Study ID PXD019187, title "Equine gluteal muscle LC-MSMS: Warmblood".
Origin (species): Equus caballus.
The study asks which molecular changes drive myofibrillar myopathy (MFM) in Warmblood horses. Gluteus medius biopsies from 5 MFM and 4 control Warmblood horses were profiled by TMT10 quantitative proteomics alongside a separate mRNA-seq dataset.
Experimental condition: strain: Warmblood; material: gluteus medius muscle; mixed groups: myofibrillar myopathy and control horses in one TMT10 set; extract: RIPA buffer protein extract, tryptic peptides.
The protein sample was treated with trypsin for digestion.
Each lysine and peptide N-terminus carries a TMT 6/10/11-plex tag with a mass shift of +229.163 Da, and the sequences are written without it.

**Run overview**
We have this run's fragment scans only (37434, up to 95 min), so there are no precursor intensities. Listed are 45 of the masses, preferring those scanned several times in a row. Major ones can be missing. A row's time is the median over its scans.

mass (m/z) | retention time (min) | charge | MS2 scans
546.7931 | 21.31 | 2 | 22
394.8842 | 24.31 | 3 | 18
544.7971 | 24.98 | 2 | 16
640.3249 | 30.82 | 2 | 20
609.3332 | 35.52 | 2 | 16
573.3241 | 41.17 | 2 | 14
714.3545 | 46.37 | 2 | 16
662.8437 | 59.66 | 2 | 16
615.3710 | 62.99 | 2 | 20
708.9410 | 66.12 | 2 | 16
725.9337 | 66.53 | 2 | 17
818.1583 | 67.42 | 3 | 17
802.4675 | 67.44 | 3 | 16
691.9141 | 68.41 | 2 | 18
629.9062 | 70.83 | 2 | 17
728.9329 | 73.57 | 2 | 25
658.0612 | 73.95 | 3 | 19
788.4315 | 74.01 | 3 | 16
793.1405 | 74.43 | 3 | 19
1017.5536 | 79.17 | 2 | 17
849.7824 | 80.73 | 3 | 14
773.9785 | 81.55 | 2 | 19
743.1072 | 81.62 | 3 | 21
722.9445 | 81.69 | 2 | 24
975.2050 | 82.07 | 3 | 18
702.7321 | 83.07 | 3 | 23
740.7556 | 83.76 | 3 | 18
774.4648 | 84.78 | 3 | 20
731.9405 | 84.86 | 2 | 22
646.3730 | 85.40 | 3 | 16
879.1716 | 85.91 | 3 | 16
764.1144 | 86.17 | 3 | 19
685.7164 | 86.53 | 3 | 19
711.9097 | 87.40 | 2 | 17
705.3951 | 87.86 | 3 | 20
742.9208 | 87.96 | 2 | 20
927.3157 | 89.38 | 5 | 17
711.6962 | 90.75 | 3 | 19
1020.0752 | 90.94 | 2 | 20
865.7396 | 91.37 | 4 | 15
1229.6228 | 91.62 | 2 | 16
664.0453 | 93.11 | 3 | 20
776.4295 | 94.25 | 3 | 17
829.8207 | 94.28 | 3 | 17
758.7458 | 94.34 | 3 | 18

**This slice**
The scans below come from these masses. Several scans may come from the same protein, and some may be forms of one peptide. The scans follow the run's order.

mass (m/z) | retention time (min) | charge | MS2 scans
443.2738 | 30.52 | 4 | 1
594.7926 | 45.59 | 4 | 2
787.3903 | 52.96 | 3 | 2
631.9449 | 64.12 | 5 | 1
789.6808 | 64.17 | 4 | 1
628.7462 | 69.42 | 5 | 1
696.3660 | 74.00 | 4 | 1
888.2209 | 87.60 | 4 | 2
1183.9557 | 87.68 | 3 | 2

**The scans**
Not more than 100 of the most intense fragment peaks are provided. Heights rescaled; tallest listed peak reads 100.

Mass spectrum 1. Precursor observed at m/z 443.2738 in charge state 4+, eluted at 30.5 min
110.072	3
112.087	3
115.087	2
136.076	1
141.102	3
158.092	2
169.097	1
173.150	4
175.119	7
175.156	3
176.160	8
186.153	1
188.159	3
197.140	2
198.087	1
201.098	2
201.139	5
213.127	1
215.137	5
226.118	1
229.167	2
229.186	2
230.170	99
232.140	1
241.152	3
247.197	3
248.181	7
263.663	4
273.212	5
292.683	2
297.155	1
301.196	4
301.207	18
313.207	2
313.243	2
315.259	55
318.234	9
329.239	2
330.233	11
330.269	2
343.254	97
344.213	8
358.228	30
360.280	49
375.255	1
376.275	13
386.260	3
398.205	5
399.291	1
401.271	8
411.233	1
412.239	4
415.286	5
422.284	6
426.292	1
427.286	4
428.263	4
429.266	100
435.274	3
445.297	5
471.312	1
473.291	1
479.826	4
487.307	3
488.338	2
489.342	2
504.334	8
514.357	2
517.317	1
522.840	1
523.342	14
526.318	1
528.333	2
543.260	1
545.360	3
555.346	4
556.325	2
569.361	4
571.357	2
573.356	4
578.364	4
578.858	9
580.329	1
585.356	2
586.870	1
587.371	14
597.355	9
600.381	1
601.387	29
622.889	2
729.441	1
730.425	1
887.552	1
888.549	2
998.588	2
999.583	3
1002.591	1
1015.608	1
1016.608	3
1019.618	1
Peaks accounted for: 376.275 is y1 +K | 504.334 is y2 +Q | 601.387 is y3 +P | 301.196 is y3²⁺ | 479.826 is y4²⁺ +K | 523.342 is y5²⁺ +S | 587.371 is y6²⁺ +Q | 622.889 is y7²⁺ +A | 301.207 is b1 +A | 429.266 is b2 +Q | 526.318 is b3 +P | 597.355 is b4 +A | 585.356 is b7²⁺ +QSK | 487.307 is y2-NH3 | 292.683 is y3-NH3²⁺ | 471.312 is y4-NH3²⁺ | 578.364 is y6-H2O²⁺ | 578.858 is y6-NH3²⁺ | 412.239 is b2-NH3 | 580.329 is b4-NH3 | 273.212 is a1 | 401.271 is a2 | 569.361 is a4 | 297.155 is internal QPA | 555.346 is internal QSK-H2O | 573.356 is internal QSK | 230.170 is cleaved tag
Match: AQPAQSKPQK
Conf.: very high, 99%
Protein: PDZ and LIM domain protein 7 (PDLIM7, A0A5F5PGQ0)

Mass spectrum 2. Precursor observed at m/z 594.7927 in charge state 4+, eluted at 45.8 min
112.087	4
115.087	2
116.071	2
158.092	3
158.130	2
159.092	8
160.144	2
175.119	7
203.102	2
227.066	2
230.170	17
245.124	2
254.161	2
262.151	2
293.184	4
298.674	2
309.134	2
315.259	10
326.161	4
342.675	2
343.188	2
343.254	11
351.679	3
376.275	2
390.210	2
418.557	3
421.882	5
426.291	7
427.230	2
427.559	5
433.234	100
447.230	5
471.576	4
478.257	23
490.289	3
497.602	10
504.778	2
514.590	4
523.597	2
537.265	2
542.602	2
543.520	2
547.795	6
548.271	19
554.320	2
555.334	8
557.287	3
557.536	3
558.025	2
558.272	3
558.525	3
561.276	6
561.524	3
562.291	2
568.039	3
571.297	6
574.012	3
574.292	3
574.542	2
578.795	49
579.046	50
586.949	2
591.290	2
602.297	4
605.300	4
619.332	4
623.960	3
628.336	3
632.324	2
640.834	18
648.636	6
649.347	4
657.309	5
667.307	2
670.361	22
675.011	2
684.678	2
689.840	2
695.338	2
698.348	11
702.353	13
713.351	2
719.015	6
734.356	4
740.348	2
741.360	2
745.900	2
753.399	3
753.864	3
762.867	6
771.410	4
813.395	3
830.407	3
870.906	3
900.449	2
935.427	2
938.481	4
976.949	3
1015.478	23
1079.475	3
Peaks accounted for: 175.119 is y1 +R | 262.151 is y2 +S | 390.210 is y3 +Q | 447.230 is y4 +G | 605.300 is y6 +GT | 702.353 is y7 +P | 351.679 is y7²⁺ | 478.257 is y9²⁺ +PR | 649.347 is y11²⁺ +WR | 433.234 is y11³⁺ | 471.576 is y12³⁺ +D | 514.590 is y13³⁺ +E | 343.254 is b1 +L | 490.289 is b2 +M(+15.99) | 619.332 is b3 +E | 734.356 is b4 +D | 1079.475 is b7 +TED | 591.290 is b12³⁺ | 158.092 is y1-NH3 | 245.124 is y2-NH3 | 342.675 is y7-H2O²⁺ | 938.481 is y9-NH3 | 547.795 is y10-NH3²⁺ | 640.834 is y11-NH3²⁺ | 698.348 is y12-NH3²⁺ | 762.867 is y13-NH3²⁺ | 813.395 is y14-NH3²⁺ | 870.906 is y15-NH3²⁺ | 935.427 is y16-NH3²⁺ | 426.291 is b2-CH4SO | 555.334 is b3-CH4SO | 670.361 is b4-CH4SO | 771.410 is b5-CH4SO | 900.449 is b6-CH4SO | 1015.478 is b7-CH4SO | 315.259 is a1 | 578.795 is prec-CH4SO⁴⁺ | 254.161 is internal RP | 343.188 is internal WR | 112.087 is R-NH3 immonium | 159.092 is W immonium | 230.170 is cleaved tag | 579.046 is prec-CH4SO⁴⁺ iso1
Match: LM(+15.99)EDTEDWRPRPGTGQSR
Conf.: very high, 99%
Protein: PDZ and LIM domain protein 7 (PDLIM7, A0A5F5PGQ0)

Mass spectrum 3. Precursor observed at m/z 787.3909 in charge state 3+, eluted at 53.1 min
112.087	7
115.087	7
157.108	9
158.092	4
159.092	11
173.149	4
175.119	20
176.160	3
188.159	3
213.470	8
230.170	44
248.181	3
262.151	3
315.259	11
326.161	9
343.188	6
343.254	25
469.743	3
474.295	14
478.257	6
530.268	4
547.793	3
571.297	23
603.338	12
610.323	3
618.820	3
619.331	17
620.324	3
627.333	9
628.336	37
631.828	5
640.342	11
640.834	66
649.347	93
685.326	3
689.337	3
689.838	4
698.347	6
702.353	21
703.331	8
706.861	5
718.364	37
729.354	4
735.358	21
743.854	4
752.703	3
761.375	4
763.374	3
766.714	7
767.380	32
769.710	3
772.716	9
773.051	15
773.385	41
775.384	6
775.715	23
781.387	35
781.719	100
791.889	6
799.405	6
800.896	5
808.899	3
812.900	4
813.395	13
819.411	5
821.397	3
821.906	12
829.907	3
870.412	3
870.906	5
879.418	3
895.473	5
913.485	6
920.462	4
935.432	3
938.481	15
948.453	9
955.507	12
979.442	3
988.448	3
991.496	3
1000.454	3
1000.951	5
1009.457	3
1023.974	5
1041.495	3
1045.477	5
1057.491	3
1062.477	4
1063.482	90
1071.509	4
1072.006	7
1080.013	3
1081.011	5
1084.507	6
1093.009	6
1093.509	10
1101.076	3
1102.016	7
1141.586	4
Relative to scan 2, this peptide measures about 15.99 Da lighter. Recurring here: scan 2's b1, y1, y2, y7, y9²⁺ and y11²⁺. Moved by the same mass: scan 2's b2 to 474.295, b3 to 603.338, b4 to 718.364, b7 to 1063.482.
Peaks accounted for: 175.119 is y1 +R | 262.151 is y2 +S | 702.353 is y7 | 955.507 is y9 +PR | 478.257 is y9²⁺ | 649.347 is y11²⁺ +WR | 706.861 is y12²⁺ +D | 821.906 is y14²⁺ +TE | 879.418 is y15²⁺ +D | 1009.457 is y17²⁺ +ME | 343.254 is b1 +L | 474.295 is b2 +M | 603.338 is b3 +E | 718.364 is b4 +D | 819.411 is b5 +T | 948.453 is b6 +E | 1063.482 is b7 +D | 703.331 is b9²⁺ +WR | 829.907 is b11²⁺ +PR | 157.108 is y1-H2O | 158.092 is y1-NH3 | 530.268 is y5-H2O | 685.326 is y7-NH3 | 938.481 is y9-NH3 | 469.743 is y9-NH3²⁺ | 547.793 is y10-NH3²⁺ | 640.342 is y11-H2O²⁺ | 640.834 is y11-NH3²⁺ | 698.347 is y12-NH3²⁺ | 812.900 is y14-H2O²⁺ | 813.395 is y14-NH3²⁺ | 870.412 is y15-H2O²⁺ | 870.906 is y15-NH3²⁺ | 935.432 is y16-NH3²⁺ | 1000.454 is y17-H2O²⁺ | 1000.951 is y17-NH3²⁺ | 1045.477 is b7-H2O | 821.397 is b11-NH3²⁺ | 1041.495 is b16-NH3²⁺ | 315.259 is a1 | 920.462 is a6 | 781.387 is prec-H2O³⁺ | 781.719 is prec-NH3³⁺ | 343.188 is internal WR | 112.087 is R-NH3 immonium | 159.092 is W immonium | 230.170 is cleaved tag
Match: LMEDTEDWRPRPGTGQSR
Conf.: very high, 99%
Protein: PDZ and LIM domain protein 7 (PDLIM7, A0A5F5PGQ0)

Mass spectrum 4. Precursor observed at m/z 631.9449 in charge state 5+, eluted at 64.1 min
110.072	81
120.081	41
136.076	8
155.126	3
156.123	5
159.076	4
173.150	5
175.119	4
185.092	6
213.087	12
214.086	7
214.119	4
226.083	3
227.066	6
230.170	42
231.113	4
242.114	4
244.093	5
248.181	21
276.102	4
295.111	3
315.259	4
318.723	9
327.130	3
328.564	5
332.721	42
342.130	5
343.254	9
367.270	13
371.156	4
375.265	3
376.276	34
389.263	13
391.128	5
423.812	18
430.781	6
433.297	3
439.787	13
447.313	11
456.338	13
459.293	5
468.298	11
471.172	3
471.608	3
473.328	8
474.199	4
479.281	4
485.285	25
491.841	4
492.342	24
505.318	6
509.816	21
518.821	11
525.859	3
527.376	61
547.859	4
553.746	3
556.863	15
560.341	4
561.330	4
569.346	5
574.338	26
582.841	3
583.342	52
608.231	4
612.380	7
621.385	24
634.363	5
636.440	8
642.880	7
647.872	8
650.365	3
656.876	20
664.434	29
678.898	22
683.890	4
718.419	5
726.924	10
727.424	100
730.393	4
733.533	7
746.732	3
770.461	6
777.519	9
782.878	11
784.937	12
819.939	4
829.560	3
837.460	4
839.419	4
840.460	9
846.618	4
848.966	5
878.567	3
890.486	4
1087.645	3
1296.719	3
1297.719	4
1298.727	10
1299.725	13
Peaks accounted for: 376.276 is y1 +K | 733.533 is y2 +K | 367.270 is y2²⁺ | 846.618 is y3 +L | 423.812 is y3²⁺ | 492.342 is y4²⁺ +H | 328.564 is y4³⁺ | 556.863 is y5²⁺ +E | 621.385 is y6²⁺ +E | 678.898 is y7²⁺ +D | 727.424 is y8²⁺ +P | 485.285 is y8³⁺ | 784.937 is y9²⁺ +D | 848.966 is y10²⁺ +Q | 343.254 is b1 +I | 456.338 is b2 +L | 527.376 is b3 +A | 664.434 is b4 +H | 332.721 is b4²⁺ | 777.519 is b5 +L | 389.263 is b5²⁺ | 878.567 is b6 +T | 439.787 is b6²⁺ | 468.298 is b7²⁺ +G | 518.821 is b8²⁺ +T | 583.342 is b9²⁺ +E | 656.876 is b10²⁺ +F | 730.393 is b11²⁺ +M(+15.99) | 547.859 is y5-H2O²⁺ | 612.380 is y6-H2O²⁺ | 718.419 is y8-H2O²⁺ | 840.460 is y10-NH3²⁺ | 430.781 is b6-H2O²⁺ | 459.293 is b7-H2O²⁺ | 509.816 is b8-H2O²⁺ | 574.338 is b9-H2O²⁺ | 647.872 is b10-H2O²⁺ | 315.259 is a1 | 636.440 is a4 | 159.076 is internal TG | 185.092 is internal DP-CO | 213.087 is internal DP | 244.093 is internal QD | 276.102 is internal M(+15.99)Q | 295.111 is internal FM(+15.99) | 342.130 is internal PDE | 391.128 is internal M(+15.99)QD | 471.172 is internal PDEE | 608.231 is internal PDEEH | 110.072 is H immonium | 120.081 is F immonium | 230.170 is cleaved tag
Match: ILAHLTGTEFM(+15.99)QDPDEEHLKK
Conf.: very high, 99%
Protein: PDZ and LIM domain protein 7 (PDLIM7, A0A5F5PGQ0)

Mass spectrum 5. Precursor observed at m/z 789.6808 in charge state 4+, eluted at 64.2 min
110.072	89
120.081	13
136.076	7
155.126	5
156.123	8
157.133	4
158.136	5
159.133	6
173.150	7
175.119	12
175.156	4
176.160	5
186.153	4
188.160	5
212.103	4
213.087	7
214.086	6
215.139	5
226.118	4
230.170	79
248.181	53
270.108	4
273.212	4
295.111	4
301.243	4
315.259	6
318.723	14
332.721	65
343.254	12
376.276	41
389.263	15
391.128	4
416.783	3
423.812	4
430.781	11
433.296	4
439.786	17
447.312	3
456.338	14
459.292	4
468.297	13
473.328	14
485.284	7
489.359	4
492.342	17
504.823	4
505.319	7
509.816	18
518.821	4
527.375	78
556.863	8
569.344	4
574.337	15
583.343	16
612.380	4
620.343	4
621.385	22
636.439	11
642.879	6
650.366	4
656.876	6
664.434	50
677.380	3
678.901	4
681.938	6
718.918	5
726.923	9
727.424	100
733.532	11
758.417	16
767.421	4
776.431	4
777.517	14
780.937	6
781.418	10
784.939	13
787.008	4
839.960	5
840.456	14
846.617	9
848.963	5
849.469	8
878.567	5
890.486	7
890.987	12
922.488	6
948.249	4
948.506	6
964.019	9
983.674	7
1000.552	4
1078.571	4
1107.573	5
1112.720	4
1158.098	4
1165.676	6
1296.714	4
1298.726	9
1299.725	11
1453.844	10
Same neutral mass as scan 4, at another charge and at about the same time. Recurring here: scan 4's y4²⁺, y5²⁺, y6²⁺, y7²⁺, y8²⁺, y8³⁺, y9²⁺ and y10²⁺.
Peaks accounted for: 376.276 is y1 +K | 733.532 is y2 +K | 846.617 is y3 +L | 423.812 is y3²⁺ | 983.674 is y4 +H | 492.342 is y4²⁺ | 1112.720 is y5 +E | 556.863 is y5²⁺ | 621.385 is y6²⁺ +E | 678.901 is y7²⁺ +D | 1453.844 is y8 +P | 727.424 is y8²⁺ | 485.284 is y8³⁺ | 784.939 is y9²⁺ +D | 848.963 is y10²⁺ +Q | 922.488 is y11²⁺ +M(+15.99) | 343.254 is b1 +I | 456.338 is b2 +L | 527.375 is b3 +A | 664.434 is b4 +H | 332.721 is b4²⁺ | 777.517 is b5 +L | 389.263 is b5²⁺ | 878.567 is b6 +T | 439.786 is b6²⁺ | 468.297 is b7²⁺ +G | 518.821 is b8²⁺ +T | 1165.676 is b9 +E | 583.343 is b9²⁺ | 656.876 is b10²⁺ +F | 612.380 is y6-H2O²⁺ | 718.918 is y8-NH3²⁺ | 776.431 is y9-NH3²⁺ | 839.960 is y10-H2O²⁺ | 840.456 is y10-NH3²⁺ | 890.486 is y11-CH4SO²⁺ | 430.781 is b6-H2O²⁺ | 459.292 is b7-H2O²⁺ | 509.816 is b8-H2O²⁺ | 574.337 is b9-H2O²⁺ | 315.259 is a1 | 636.439 is a4 | 213.087 is internal DP | 215.139 is internal LT | 295.111 is internal FM(+15.99) | 391.128 is internal M(+15.99)QD | 110.072 is H immonium | 120.081 is F immonium | 230.170 is cleaved tag | 849.469 is y10²⁺ iso1 | 890.987 is y11-CH4SO²⁺ iso1
Match: ILAHLTGTEFM(+15.99)QDPDEEHLKK
Conf.: very high, 99%
Protein: PDZ and LIM domain protein 7 (PDLIM7, A0A5F5PGQ0)

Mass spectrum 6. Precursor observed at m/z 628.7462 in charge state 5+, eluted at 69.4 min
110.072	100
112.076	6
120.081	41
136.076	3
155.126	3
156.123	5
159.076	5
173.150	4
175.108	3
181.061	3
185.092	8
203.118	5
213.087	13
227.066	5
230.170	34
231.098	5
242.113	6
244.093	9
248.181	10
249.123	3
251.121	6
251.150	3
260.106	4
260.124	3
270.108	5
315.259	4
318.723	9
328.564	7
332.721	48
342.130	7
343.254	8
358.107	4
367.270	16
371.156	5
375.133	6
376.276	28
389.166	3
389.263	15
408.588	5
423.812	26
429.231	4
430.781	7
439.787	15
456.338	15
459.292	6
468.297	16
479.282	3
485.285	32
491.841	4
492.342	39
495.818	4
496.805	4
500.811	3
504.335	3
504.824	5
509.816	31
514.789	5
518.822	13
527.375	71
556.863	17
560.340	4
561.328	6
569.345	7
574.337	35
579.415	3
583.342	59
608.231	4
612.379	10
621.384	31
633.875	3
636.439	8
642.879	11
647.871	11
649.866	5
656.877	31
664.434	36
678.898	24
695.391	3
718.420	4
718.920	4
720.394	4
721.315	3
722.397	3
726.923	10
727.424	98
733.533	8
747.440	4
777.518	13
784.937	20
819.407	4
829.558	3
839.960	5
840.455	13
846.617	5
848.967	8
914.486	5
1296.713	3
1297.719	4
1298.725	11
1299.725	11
Relative to scan 4, this peptide measures about 15.99 Da lighter. Recurring here: scan 4's y4³⁺, y5²⁺, y6²⁺, y7²⁺, y8²⁺, y8³⁺, y9²⁺ and y10²⁺. Moved by the same mass, divided by the ion's charge: scan 4's b11²⁺ to 722.397.
Peaks accounted for: 376.276 is y1 +K | 733.533 is y2 +K | 367.270 is y2²⁺ | 846.617 is y3 +L | 423.812 is y3²⁺ | 492.342 is y4²⁺ +H | 328.564 is y4³⁺ | 556.863 is y5²⁺ +E | 621.384 is y6²⁺ +E | 678.898 is y7²⁺ +D | 727.424 is y8²⁺ +P | 485.285 is y8³⁺ | 784.937 is y9²⁺ +D | 848.967 is y10²⁺ +Q | 914.486 is y11²⁺ +M | 343.254 is b1 +I | 456.338 is b2 +L | 527.375 is b3 +A | 664.434 is b4 +H | 332.721 is b4²⁺ | 777.518 is b5 +L | 389.263 is b5²⁺ | 439.787 is b6²⁺ +T | 468.297 is b7²⁺ +G | 518.822 is b8²⁺ +T | 583.342 is b9²⁺ +E | 656.877 is b10²⁺ +F | 722.397 is b11²⁺ +M | 612.379 is y6-H2O²⁺ | 718.420 is y8-H2O²⁺ | 839.960 is y10-H2O²⁺ | 840.455 is y10-NH3²⁺ | 430.781 is b6-H2O²⁺ | 459.292 is b7-H2O²⁺ | 509.816 is b8-H2O²⁺ | 574.337 is b9-H2O²⁺ | 647.871 is b10-H2O²⁺ | 315.259 is a1 | 636.439 is a4 | 159.076 is internal TG | 185.092 is internal DP-CO | 213.087 is internal DP | 231.098 is internal TE | 242.113 is internal TGT-H2O | 244.093 is internal QD | 251.150 is internal HL | 260.106 is internal MQ | 260.124 is internal TGT | 342.130 is internal PDE | 375.133 is internal MQD | 389.166 is internal TGTE | 608.231 is internal PDEEH | 721.315 is internal PDEEHL | 110.072 is H immonium | 120.081 is F immonium | 230.170 is cleaved tag | 718.920 is y8-H2O²⁺ iso1
Match: ILAHLTGTEFMQDPDEEHLKK
Conf.: very high, 99%
Protein: PDZ and LIM domain protein 7 (PDLIM7, A0A5F5PGQ0)

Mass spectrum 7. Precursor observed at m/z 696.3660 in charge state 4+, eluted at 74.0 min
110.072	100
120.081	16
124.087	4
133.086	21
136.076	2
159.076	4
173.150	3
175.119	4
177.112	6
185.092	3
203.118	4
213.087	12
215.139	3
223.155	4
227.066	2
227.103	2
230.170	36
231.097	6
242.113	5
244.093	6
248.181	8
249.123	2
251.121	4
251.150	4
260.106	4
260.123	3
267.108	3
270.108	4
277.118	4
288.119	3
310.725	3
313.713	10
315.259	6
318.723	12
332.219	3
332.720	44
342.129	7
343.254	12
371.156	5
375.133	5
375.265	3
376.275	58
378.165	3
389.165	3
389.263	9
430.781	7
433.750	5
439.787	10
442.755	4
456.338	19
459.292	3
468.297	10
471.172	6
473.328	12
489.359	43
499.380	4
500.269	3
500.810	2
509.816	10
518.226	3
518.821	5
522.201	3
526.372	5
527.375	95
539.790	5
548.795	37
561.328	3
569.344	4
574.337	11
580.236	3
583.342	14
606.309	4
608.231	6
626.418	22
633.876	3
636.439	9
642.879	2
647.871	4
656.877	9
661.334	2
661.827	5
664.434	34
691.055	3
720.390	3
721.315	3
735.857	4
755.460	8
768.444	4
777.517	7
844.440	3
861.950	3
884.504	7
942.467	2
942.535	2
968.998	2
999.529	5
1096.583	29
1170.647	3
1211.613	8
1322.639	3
Against scan 6, the neutral mass is about 357.26 Da lighter. The peaks in common include that scan's b5, b5²⁺, b6²⁺, b7²⁺, b8²⁺, b9²⁺, b10²⁺ and y1. Shifted by that mass, divided by the ion's charge: that scan's y3 to 489.359 (y2 here), y4²⁺ to 313.713 (y3²⁺ here), y6²⁺ to 442.755 (y5²⁺ here), y7²⁺ to 500.269 (y6²⁺ here), y8²⁺ to 548.795 (y7²⁺ here).
Peaks accounted for: 376.275 is y1 +K | 489.359 is y2 +L | 626.418 is y3 +H | 313.713 is y3²⁺ | 755.460 is y4 +E | 884.504 is y5 +E | 442.755 is y5²⁺ | 999.529 is y6 +D | 500.269 is y6²⁺ | 1096.583 is y7 +P | 548.795 is y7²⁺ | 1211.613 is y8 +D | 606.309 is y8²⁺ | 735.857 is y10²⁺ +MQ | 343.254 is b1 +I | 456.338 is b2 +L | 527.375 is b3 +A | 664.434 is b4 +H | 332.720 is b4²⁺ | 777.517 is b5 +L | 389.263 is b5²⁺ | 439.787 is b6²⁺ +T | 468.297 is b7²⁺ +G | 518.821 is b8²⁺ +T | 583.342 is b9²⁺ +E | 656.877 is b10²⁺ +F | 433.750 is y5-H2O²⁺ | 539.790 is y7-H2O²⁺ | 1322.639 is y9-NH3 | 661.334 is y9-H2O²⁺ | 661.827 is y9-NH3²⁺ | 430.781 is b6-H2O²⁺ | 459.292 is b7-H2O²⁺ | 509.816 is b8-H2O²⁺ | 574.337 is b9-H2O²⁺ | 647.871 is b10-H2O²⁺ | 315.259 is a1 | 499.380 is a3 | 636.439 is a4 | 159.076 is internal TG | 185.092 is internal DP-CO | 213.087 is internal DP | 215.139 is internal LT | 223.155 is internal HL-CO | 231.097 is internal TE | 242.113 is internal TGT-H2O | 244.093 is internal QD | 249.123 is internal EF-CO | 251.150 is internal HL | 260.106 is internal MQ | 260.123 is internal TGT | 267.108 is internal EH | 270.108 is internal GTE-H2O | 277.118 is internal EF | 288.119 is internal GTE | 342.129 is internal PDE | 375.133 is internal MQD | 378.165 is internal TEF | 389.165 is internal TGTE | 471.172 is internal PDEE | 522.201 is internal FMQD | 608.231 is internal PDEEH | 721.315 is internal PDEEHL | 110.072 is H immonium | 120.081 is F immonium | 230.170 is cleaved tag
Match: ILAHLTGTEFMQDPDEEHLK
Conf.: very high, 99%
Protein: PDZ and LIM domain protein 7 (PDLIM7, A0A5F5PGQ0)

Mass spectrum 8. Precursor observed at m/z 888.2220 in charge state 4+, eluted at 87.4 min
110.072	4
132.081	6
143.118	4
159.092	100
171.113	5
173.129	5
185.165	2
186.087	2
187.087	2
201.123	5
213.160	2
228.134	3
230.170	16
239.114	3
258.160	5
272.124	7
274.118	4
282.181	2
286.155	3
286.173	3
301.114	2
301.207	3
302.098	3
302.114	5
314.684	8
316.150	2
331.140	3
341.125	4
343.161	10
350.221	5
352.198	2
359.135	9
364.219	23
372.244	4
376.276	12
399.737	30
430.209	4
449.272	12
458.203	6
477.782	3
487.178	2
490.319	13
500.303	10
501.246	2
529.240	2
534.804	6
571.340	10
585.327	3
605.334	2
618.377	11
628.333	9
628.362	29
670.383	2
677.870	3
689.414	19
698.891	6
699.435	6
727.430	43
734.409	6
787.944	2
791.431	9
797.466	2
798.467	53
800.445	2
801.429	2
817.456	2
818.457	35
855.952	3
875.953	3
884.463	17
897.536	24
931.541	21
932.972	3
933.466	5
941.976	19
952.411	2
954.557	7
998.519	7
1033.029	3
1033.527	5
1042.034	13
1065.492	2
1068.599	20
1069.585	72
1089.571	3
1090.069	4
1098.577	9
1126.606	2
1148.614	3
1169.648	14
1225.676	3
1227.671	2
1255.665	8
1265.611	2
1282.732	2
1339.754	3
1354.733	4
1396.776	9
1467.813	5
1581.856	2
Peaks accounted for: 376.276 is y1 +K | 490.319 is y2 +N | 618.377 is y3 +Q | 689.414 is y4 +A | 818.457 is y5 +E | 931.541 is y6 +I | 1068.599 is y7 +H | 534.804 is y7²⁺ | 1169.648 is y8 +T | 585.327 is y8²⁺ | 1282.732 is y9 +L | 1339.754 is y10 +G | 670.383 is y10²⁺ | 1396.776 is y11 +G | 698.891 is y11²⁺ | 734.409 is y12²⁺ +A | 1581.856 is y13 +N | 791.431 is y13²⁺ | 855.952 is y14²⁺ +E | 884.463 is y15²⁺ +G | 941.976 is y16²⁺ +D | 998.519 is y17²⁺ +I | 1042.034 is y18²⁺ +S | 1098.577 is y19²⁺ +L | 301.207 is b1 +A | 372.244 is b2 +A | 500.303 is b3 +Q | 571.340 is b4 +A | 628.362 is b5 +G | 727.430 is b6 +V | 798.467 is b7 +A | 897.536 is b8 +V | 954.557 is b9 +G | 1069.585 is b10 +D | 1255.665 is b11 +W | 1354.733 is b12 +V | 1467.813 is b13 +L | 800.445 is y5-H2O | 801.429 is y5-NH3 | 875.953 is y15-NH3²⁺ | 932.972 is y16-H2O²⁺ | 933.466 is y16-NH3²⁺ | 1033.029 is y18-H2O²⁺ | 1033.527 is y18-NH3²⁺ | 1089.571 is y19-H2O²⁺ | 1090.069 is y19-NH3²⁺ | 699.435 is a6 | 1227.671 is a11 | 143.118 is internal VA-CO | 171.113 is internal VA | 173.129 is internal LS-CO | 185.165 is internal VL-CO | 186.087 is internal NA | 201.123 is internal LS | 213.160 is internal VL | 228.134 is internal AGV | 239.114 is internal TH | 258.160 is internal WV-CO | 272.124 is internal VGD | 274.118 is internal DW-CO | 286.155 is internal WV | 301.114 is internal GEN | 302.098 is internal DGE | 302.114 is internal DW | 316.150 is internal SID | 343.161 is internal AVGD | 352.198 is internal LTH | 359.135 is internal GDW | 458.203 is internal VGDW | 110.072 is H immonium | 159.092 is W immonium | 230.170 is cleaved tag
Match: AAQAGVAVGDWVLSIDGENAGGLTHIEAQNK
Conf.: very high, 99%
Protein: PDZ and LIM domain protein 7 (PDLIM7, A0A5F5PGQ0)

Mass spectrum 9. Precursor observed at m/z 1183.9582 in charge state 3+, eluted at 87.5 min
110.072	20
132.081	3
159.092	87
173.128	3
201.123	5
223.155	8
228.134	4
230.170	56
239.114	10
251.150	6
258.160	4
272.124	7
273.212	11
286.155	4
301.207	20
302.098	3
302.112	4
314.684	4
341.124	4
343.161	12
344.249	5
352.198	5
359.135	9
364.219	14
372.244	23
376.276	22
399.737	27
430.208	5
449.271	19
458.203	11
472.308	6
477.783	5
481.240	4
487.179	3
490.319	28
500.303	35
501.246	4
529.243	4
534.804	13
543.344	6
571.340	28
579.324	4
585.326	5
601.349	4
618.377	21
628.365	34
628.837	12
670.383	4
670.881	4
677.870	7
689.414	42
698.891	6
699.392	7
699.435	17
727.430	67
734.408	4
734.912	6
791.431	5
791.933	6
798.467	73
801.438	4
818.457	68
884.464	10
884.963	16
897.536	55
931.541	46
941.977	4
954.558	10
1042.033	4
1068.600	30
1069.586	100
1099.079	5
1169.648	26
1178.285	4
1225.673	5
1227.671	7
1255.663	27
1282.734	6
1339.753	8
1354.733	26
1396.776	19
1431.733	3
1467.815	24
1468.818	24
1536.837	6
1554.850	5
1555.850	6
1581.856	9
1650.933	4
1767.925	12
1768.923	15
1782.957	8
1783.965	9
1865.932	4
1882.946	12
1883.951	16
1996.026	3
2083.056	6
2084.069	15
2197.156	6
Same neutral mass as scan 8, in a different charge state and at about the same time. Shared peaks include scan 8's y11, y11²⁺, y12²⁺, y13, y13²⁺, y15²⁺, y16²⁺ and y18²⁺.
Peaks accounted for: 376.276 is y1 +K | 490.319 is y2 +N | 618.377 is y3 +Q | 689.414 is y4 +A | 818.457 is y5 +E | 931.541 is y6 +I | 1068.600 is y7 +H | 534.804 is y7²⁺ | 1169.648 is y8 +T | 585.326 is y8²⁺ | 1282.734 is y9 +L | 1339.753 is y10 +G | 670.383 is y10²⁺ | 1396.776 is y11 +G | 698.891 is y11²⁺ | 734.408 is y12²⁺ +A | 1581.856 is y13 +N | 791.431 is y13²⁺ | 1767.925 is y15 +GE | 884.464 is y15²⁺ | 1882.946 is y16 +D | 941.977 is y16²⁺ | 1996.026 is y17 +I | 1042.033 is y18²⁺ +S | 301.207 is b1 +A | 372.244 is b2 +A | 500.303 is b3 +Q | 571.340 is b4 +A | 628.365 is b5 +G | 727.430 is b6 +V | 798.467 is b7 +A | 897.536 is b8 +V | 954.558 is b9 +G | 1069.586 is b10 +D | 1255.663 is b11 +W | 1354.733 is b12 +V | 1467.815 is b13 +L | 1554.850 is b14 +S | 1782.957 is b16 +ID | 2083.056 is b19 +GEN | 601.349 is y3-NH3 | 801.438 is y5-NH3 | 1865.932 is y16-NH3 | 1536.837 is b14-H2O | 273.212 is a1 | 344.249 is a2 | 472.308 is a3 | 543.344 is a4 | 699.435 is a6 | 1227.671 is a11 | 1178.285 is prec-NH3³⁺ | 173.128 is internal LS-CO | 201.123 is internal LS | 223.155 is internal HI-CO | 228.134 is internal AGV | 239.114 is internal TH | 251.150 is internal HI | 258.160 is internal WV-CO | 272.124 is internal VGD | 286.155 is internal WV | 302.098 is internal DGE | 302.112 is internal DW | 343.161 is internal AVGD | 352.198 is internal LTH | 359.135 is internal GDW | 458.203 is internal VGDW | 481.240 is internal THIE | 110.072 is H immonium | 159.092 is W immonium | 230.170 is cleaved tag | 670.881 is y10²⁺ iso1 | 699.392 is y11²⁺ iso1 | 734.912 is y12²⁺ iso1 | 791.933 is y13²⁺ iso1 | 884.963 is y15²⁺ iso1 | 1468.818 is b13 iso1 | 1555.850 is b14 iso1 | 1768.923 is y15 iso1 | 1783.965 is b16 iso1 | 1883.951 is y16 iso1 | 2084.069 is b19 iso1
Match: AAQAGVAVGDWVLSIDGENAGGLTHIEAQNK
Conf.: very high, 99%
Protein: PDZ and LIM domain protein 7 (PDLIM7, A0A5F5PGQ0)

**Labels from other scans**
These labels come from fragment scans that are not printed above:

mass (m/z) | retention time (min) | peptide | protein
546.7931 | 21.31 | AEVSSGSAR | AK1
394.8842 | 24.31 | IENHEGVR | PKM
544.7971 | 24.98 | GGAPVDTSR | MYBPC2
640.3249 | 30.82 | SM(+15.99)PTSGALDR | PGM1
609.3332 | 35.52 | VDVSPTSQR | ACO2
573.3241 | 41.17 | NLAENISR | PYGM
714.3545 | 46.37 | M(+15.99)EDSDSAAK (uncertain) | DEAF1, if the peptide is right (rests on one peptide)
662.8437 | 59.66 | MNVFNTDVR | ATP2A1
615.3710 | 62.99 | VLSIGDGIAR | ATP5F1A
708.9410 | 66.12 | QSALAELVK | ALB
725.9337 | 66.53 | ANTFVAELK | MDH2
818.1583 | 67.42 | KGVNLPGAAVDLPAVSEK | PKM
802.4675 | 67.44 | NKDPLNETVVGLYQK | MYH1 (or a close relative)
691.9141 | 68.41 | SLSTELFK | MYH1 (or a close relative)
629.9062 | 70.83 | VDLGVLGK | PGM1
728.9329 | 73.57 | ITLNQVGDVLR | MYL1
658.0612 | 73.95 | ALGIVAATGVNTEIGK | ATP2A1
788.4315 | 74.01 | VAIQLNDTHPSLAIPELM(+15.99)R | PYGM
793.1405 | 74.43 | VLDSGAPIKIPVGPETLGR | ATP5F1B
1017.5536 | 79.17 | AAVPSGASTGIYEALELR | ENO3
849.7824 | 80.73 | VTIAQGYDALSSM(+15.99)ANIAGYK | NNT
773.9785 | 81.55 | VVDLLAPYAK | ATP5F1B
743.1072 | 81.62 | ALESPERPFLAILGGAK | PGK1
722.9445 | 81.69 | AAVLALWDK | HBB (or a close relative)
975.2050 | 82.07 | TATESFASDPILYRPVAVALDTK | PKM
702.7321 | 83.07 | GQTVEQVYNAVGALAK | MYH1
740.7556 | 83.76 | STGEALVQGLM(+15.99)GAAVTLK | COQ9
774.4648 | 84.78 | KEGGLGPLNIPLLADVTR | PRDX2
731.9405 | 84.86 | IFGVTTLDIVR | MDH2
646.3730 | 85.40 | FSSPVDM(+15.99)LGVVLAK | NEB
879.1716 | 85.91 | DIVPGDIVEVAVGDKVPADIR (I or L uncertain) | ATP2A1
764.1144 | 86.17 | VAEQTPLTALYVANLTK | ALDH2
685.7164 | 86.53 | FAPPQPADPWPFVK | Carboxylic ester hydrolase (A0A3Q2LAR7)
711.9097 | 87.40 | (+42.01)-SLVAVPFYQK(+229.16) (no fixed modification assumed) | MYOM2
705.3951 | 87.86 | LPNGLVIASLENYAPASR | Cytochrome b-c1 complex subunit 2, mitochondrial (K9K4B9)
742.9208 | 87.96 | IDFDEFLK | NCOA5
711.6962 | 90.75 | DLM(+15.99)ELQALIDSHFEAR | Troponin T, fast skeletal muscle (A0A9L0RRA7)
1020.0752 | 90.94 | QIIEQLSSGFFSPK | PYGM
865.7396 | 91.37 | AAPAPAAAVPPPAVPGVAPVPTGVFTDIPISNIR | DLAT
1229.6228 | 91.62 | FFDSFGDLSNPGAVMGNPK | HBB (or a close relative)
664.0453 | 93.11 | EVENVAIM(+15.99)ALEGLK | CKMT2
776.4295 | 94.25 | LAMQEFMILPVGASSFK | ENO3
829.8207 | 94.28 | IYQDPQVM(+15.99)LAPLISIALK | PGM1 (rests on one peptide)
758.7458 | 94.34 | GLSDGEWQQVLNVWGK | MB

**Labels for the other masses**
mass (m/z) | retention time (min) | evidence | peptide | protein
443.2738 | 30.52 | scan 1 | AQPAQSKPQK | PDLIM7
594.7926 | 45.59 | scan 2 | LM(+15.99)EDTEDWRPRPGTGQSR | PDLIM7
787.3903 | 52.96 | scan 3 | LMEDTEDWRPRPGTGQSR | PDLIM7
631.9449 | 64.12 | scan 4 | ILAHLTGTEFM(+15.99)QDPDEEHLKK | PDLIM7
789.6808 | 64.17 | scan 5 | ILAHLTGTEFM(+15.99)QDPDEEHLKK | PDLIM7
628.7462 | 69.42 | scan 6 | ILAHLTGTEFMQDPDEEHLKK | PDLIM7
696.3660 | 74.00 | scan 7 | ILAHLTGTEFMQDPDEEHLK | PDLIM7
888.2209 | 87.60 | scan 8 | AAQAGVAVGDWVLSIDGENAGGLTHIEAQNK | PDLIM7
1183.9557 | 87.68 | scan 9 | AAQAGVAVGDWVLSIDGENAGGLTHIEAQNK | PDLIM7
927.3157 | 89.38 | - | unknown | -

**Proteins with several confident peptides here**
- Scans 1, 2, 3, 4, 5, 6, 7, 8 and 9: 5 peptides of PDZ and LIM domain protein 7 (PDLIM7, A0A5F5PGQ0). These scans cover residues 57-87, 102-111, 166-183 and 187-207 of its 476 residues.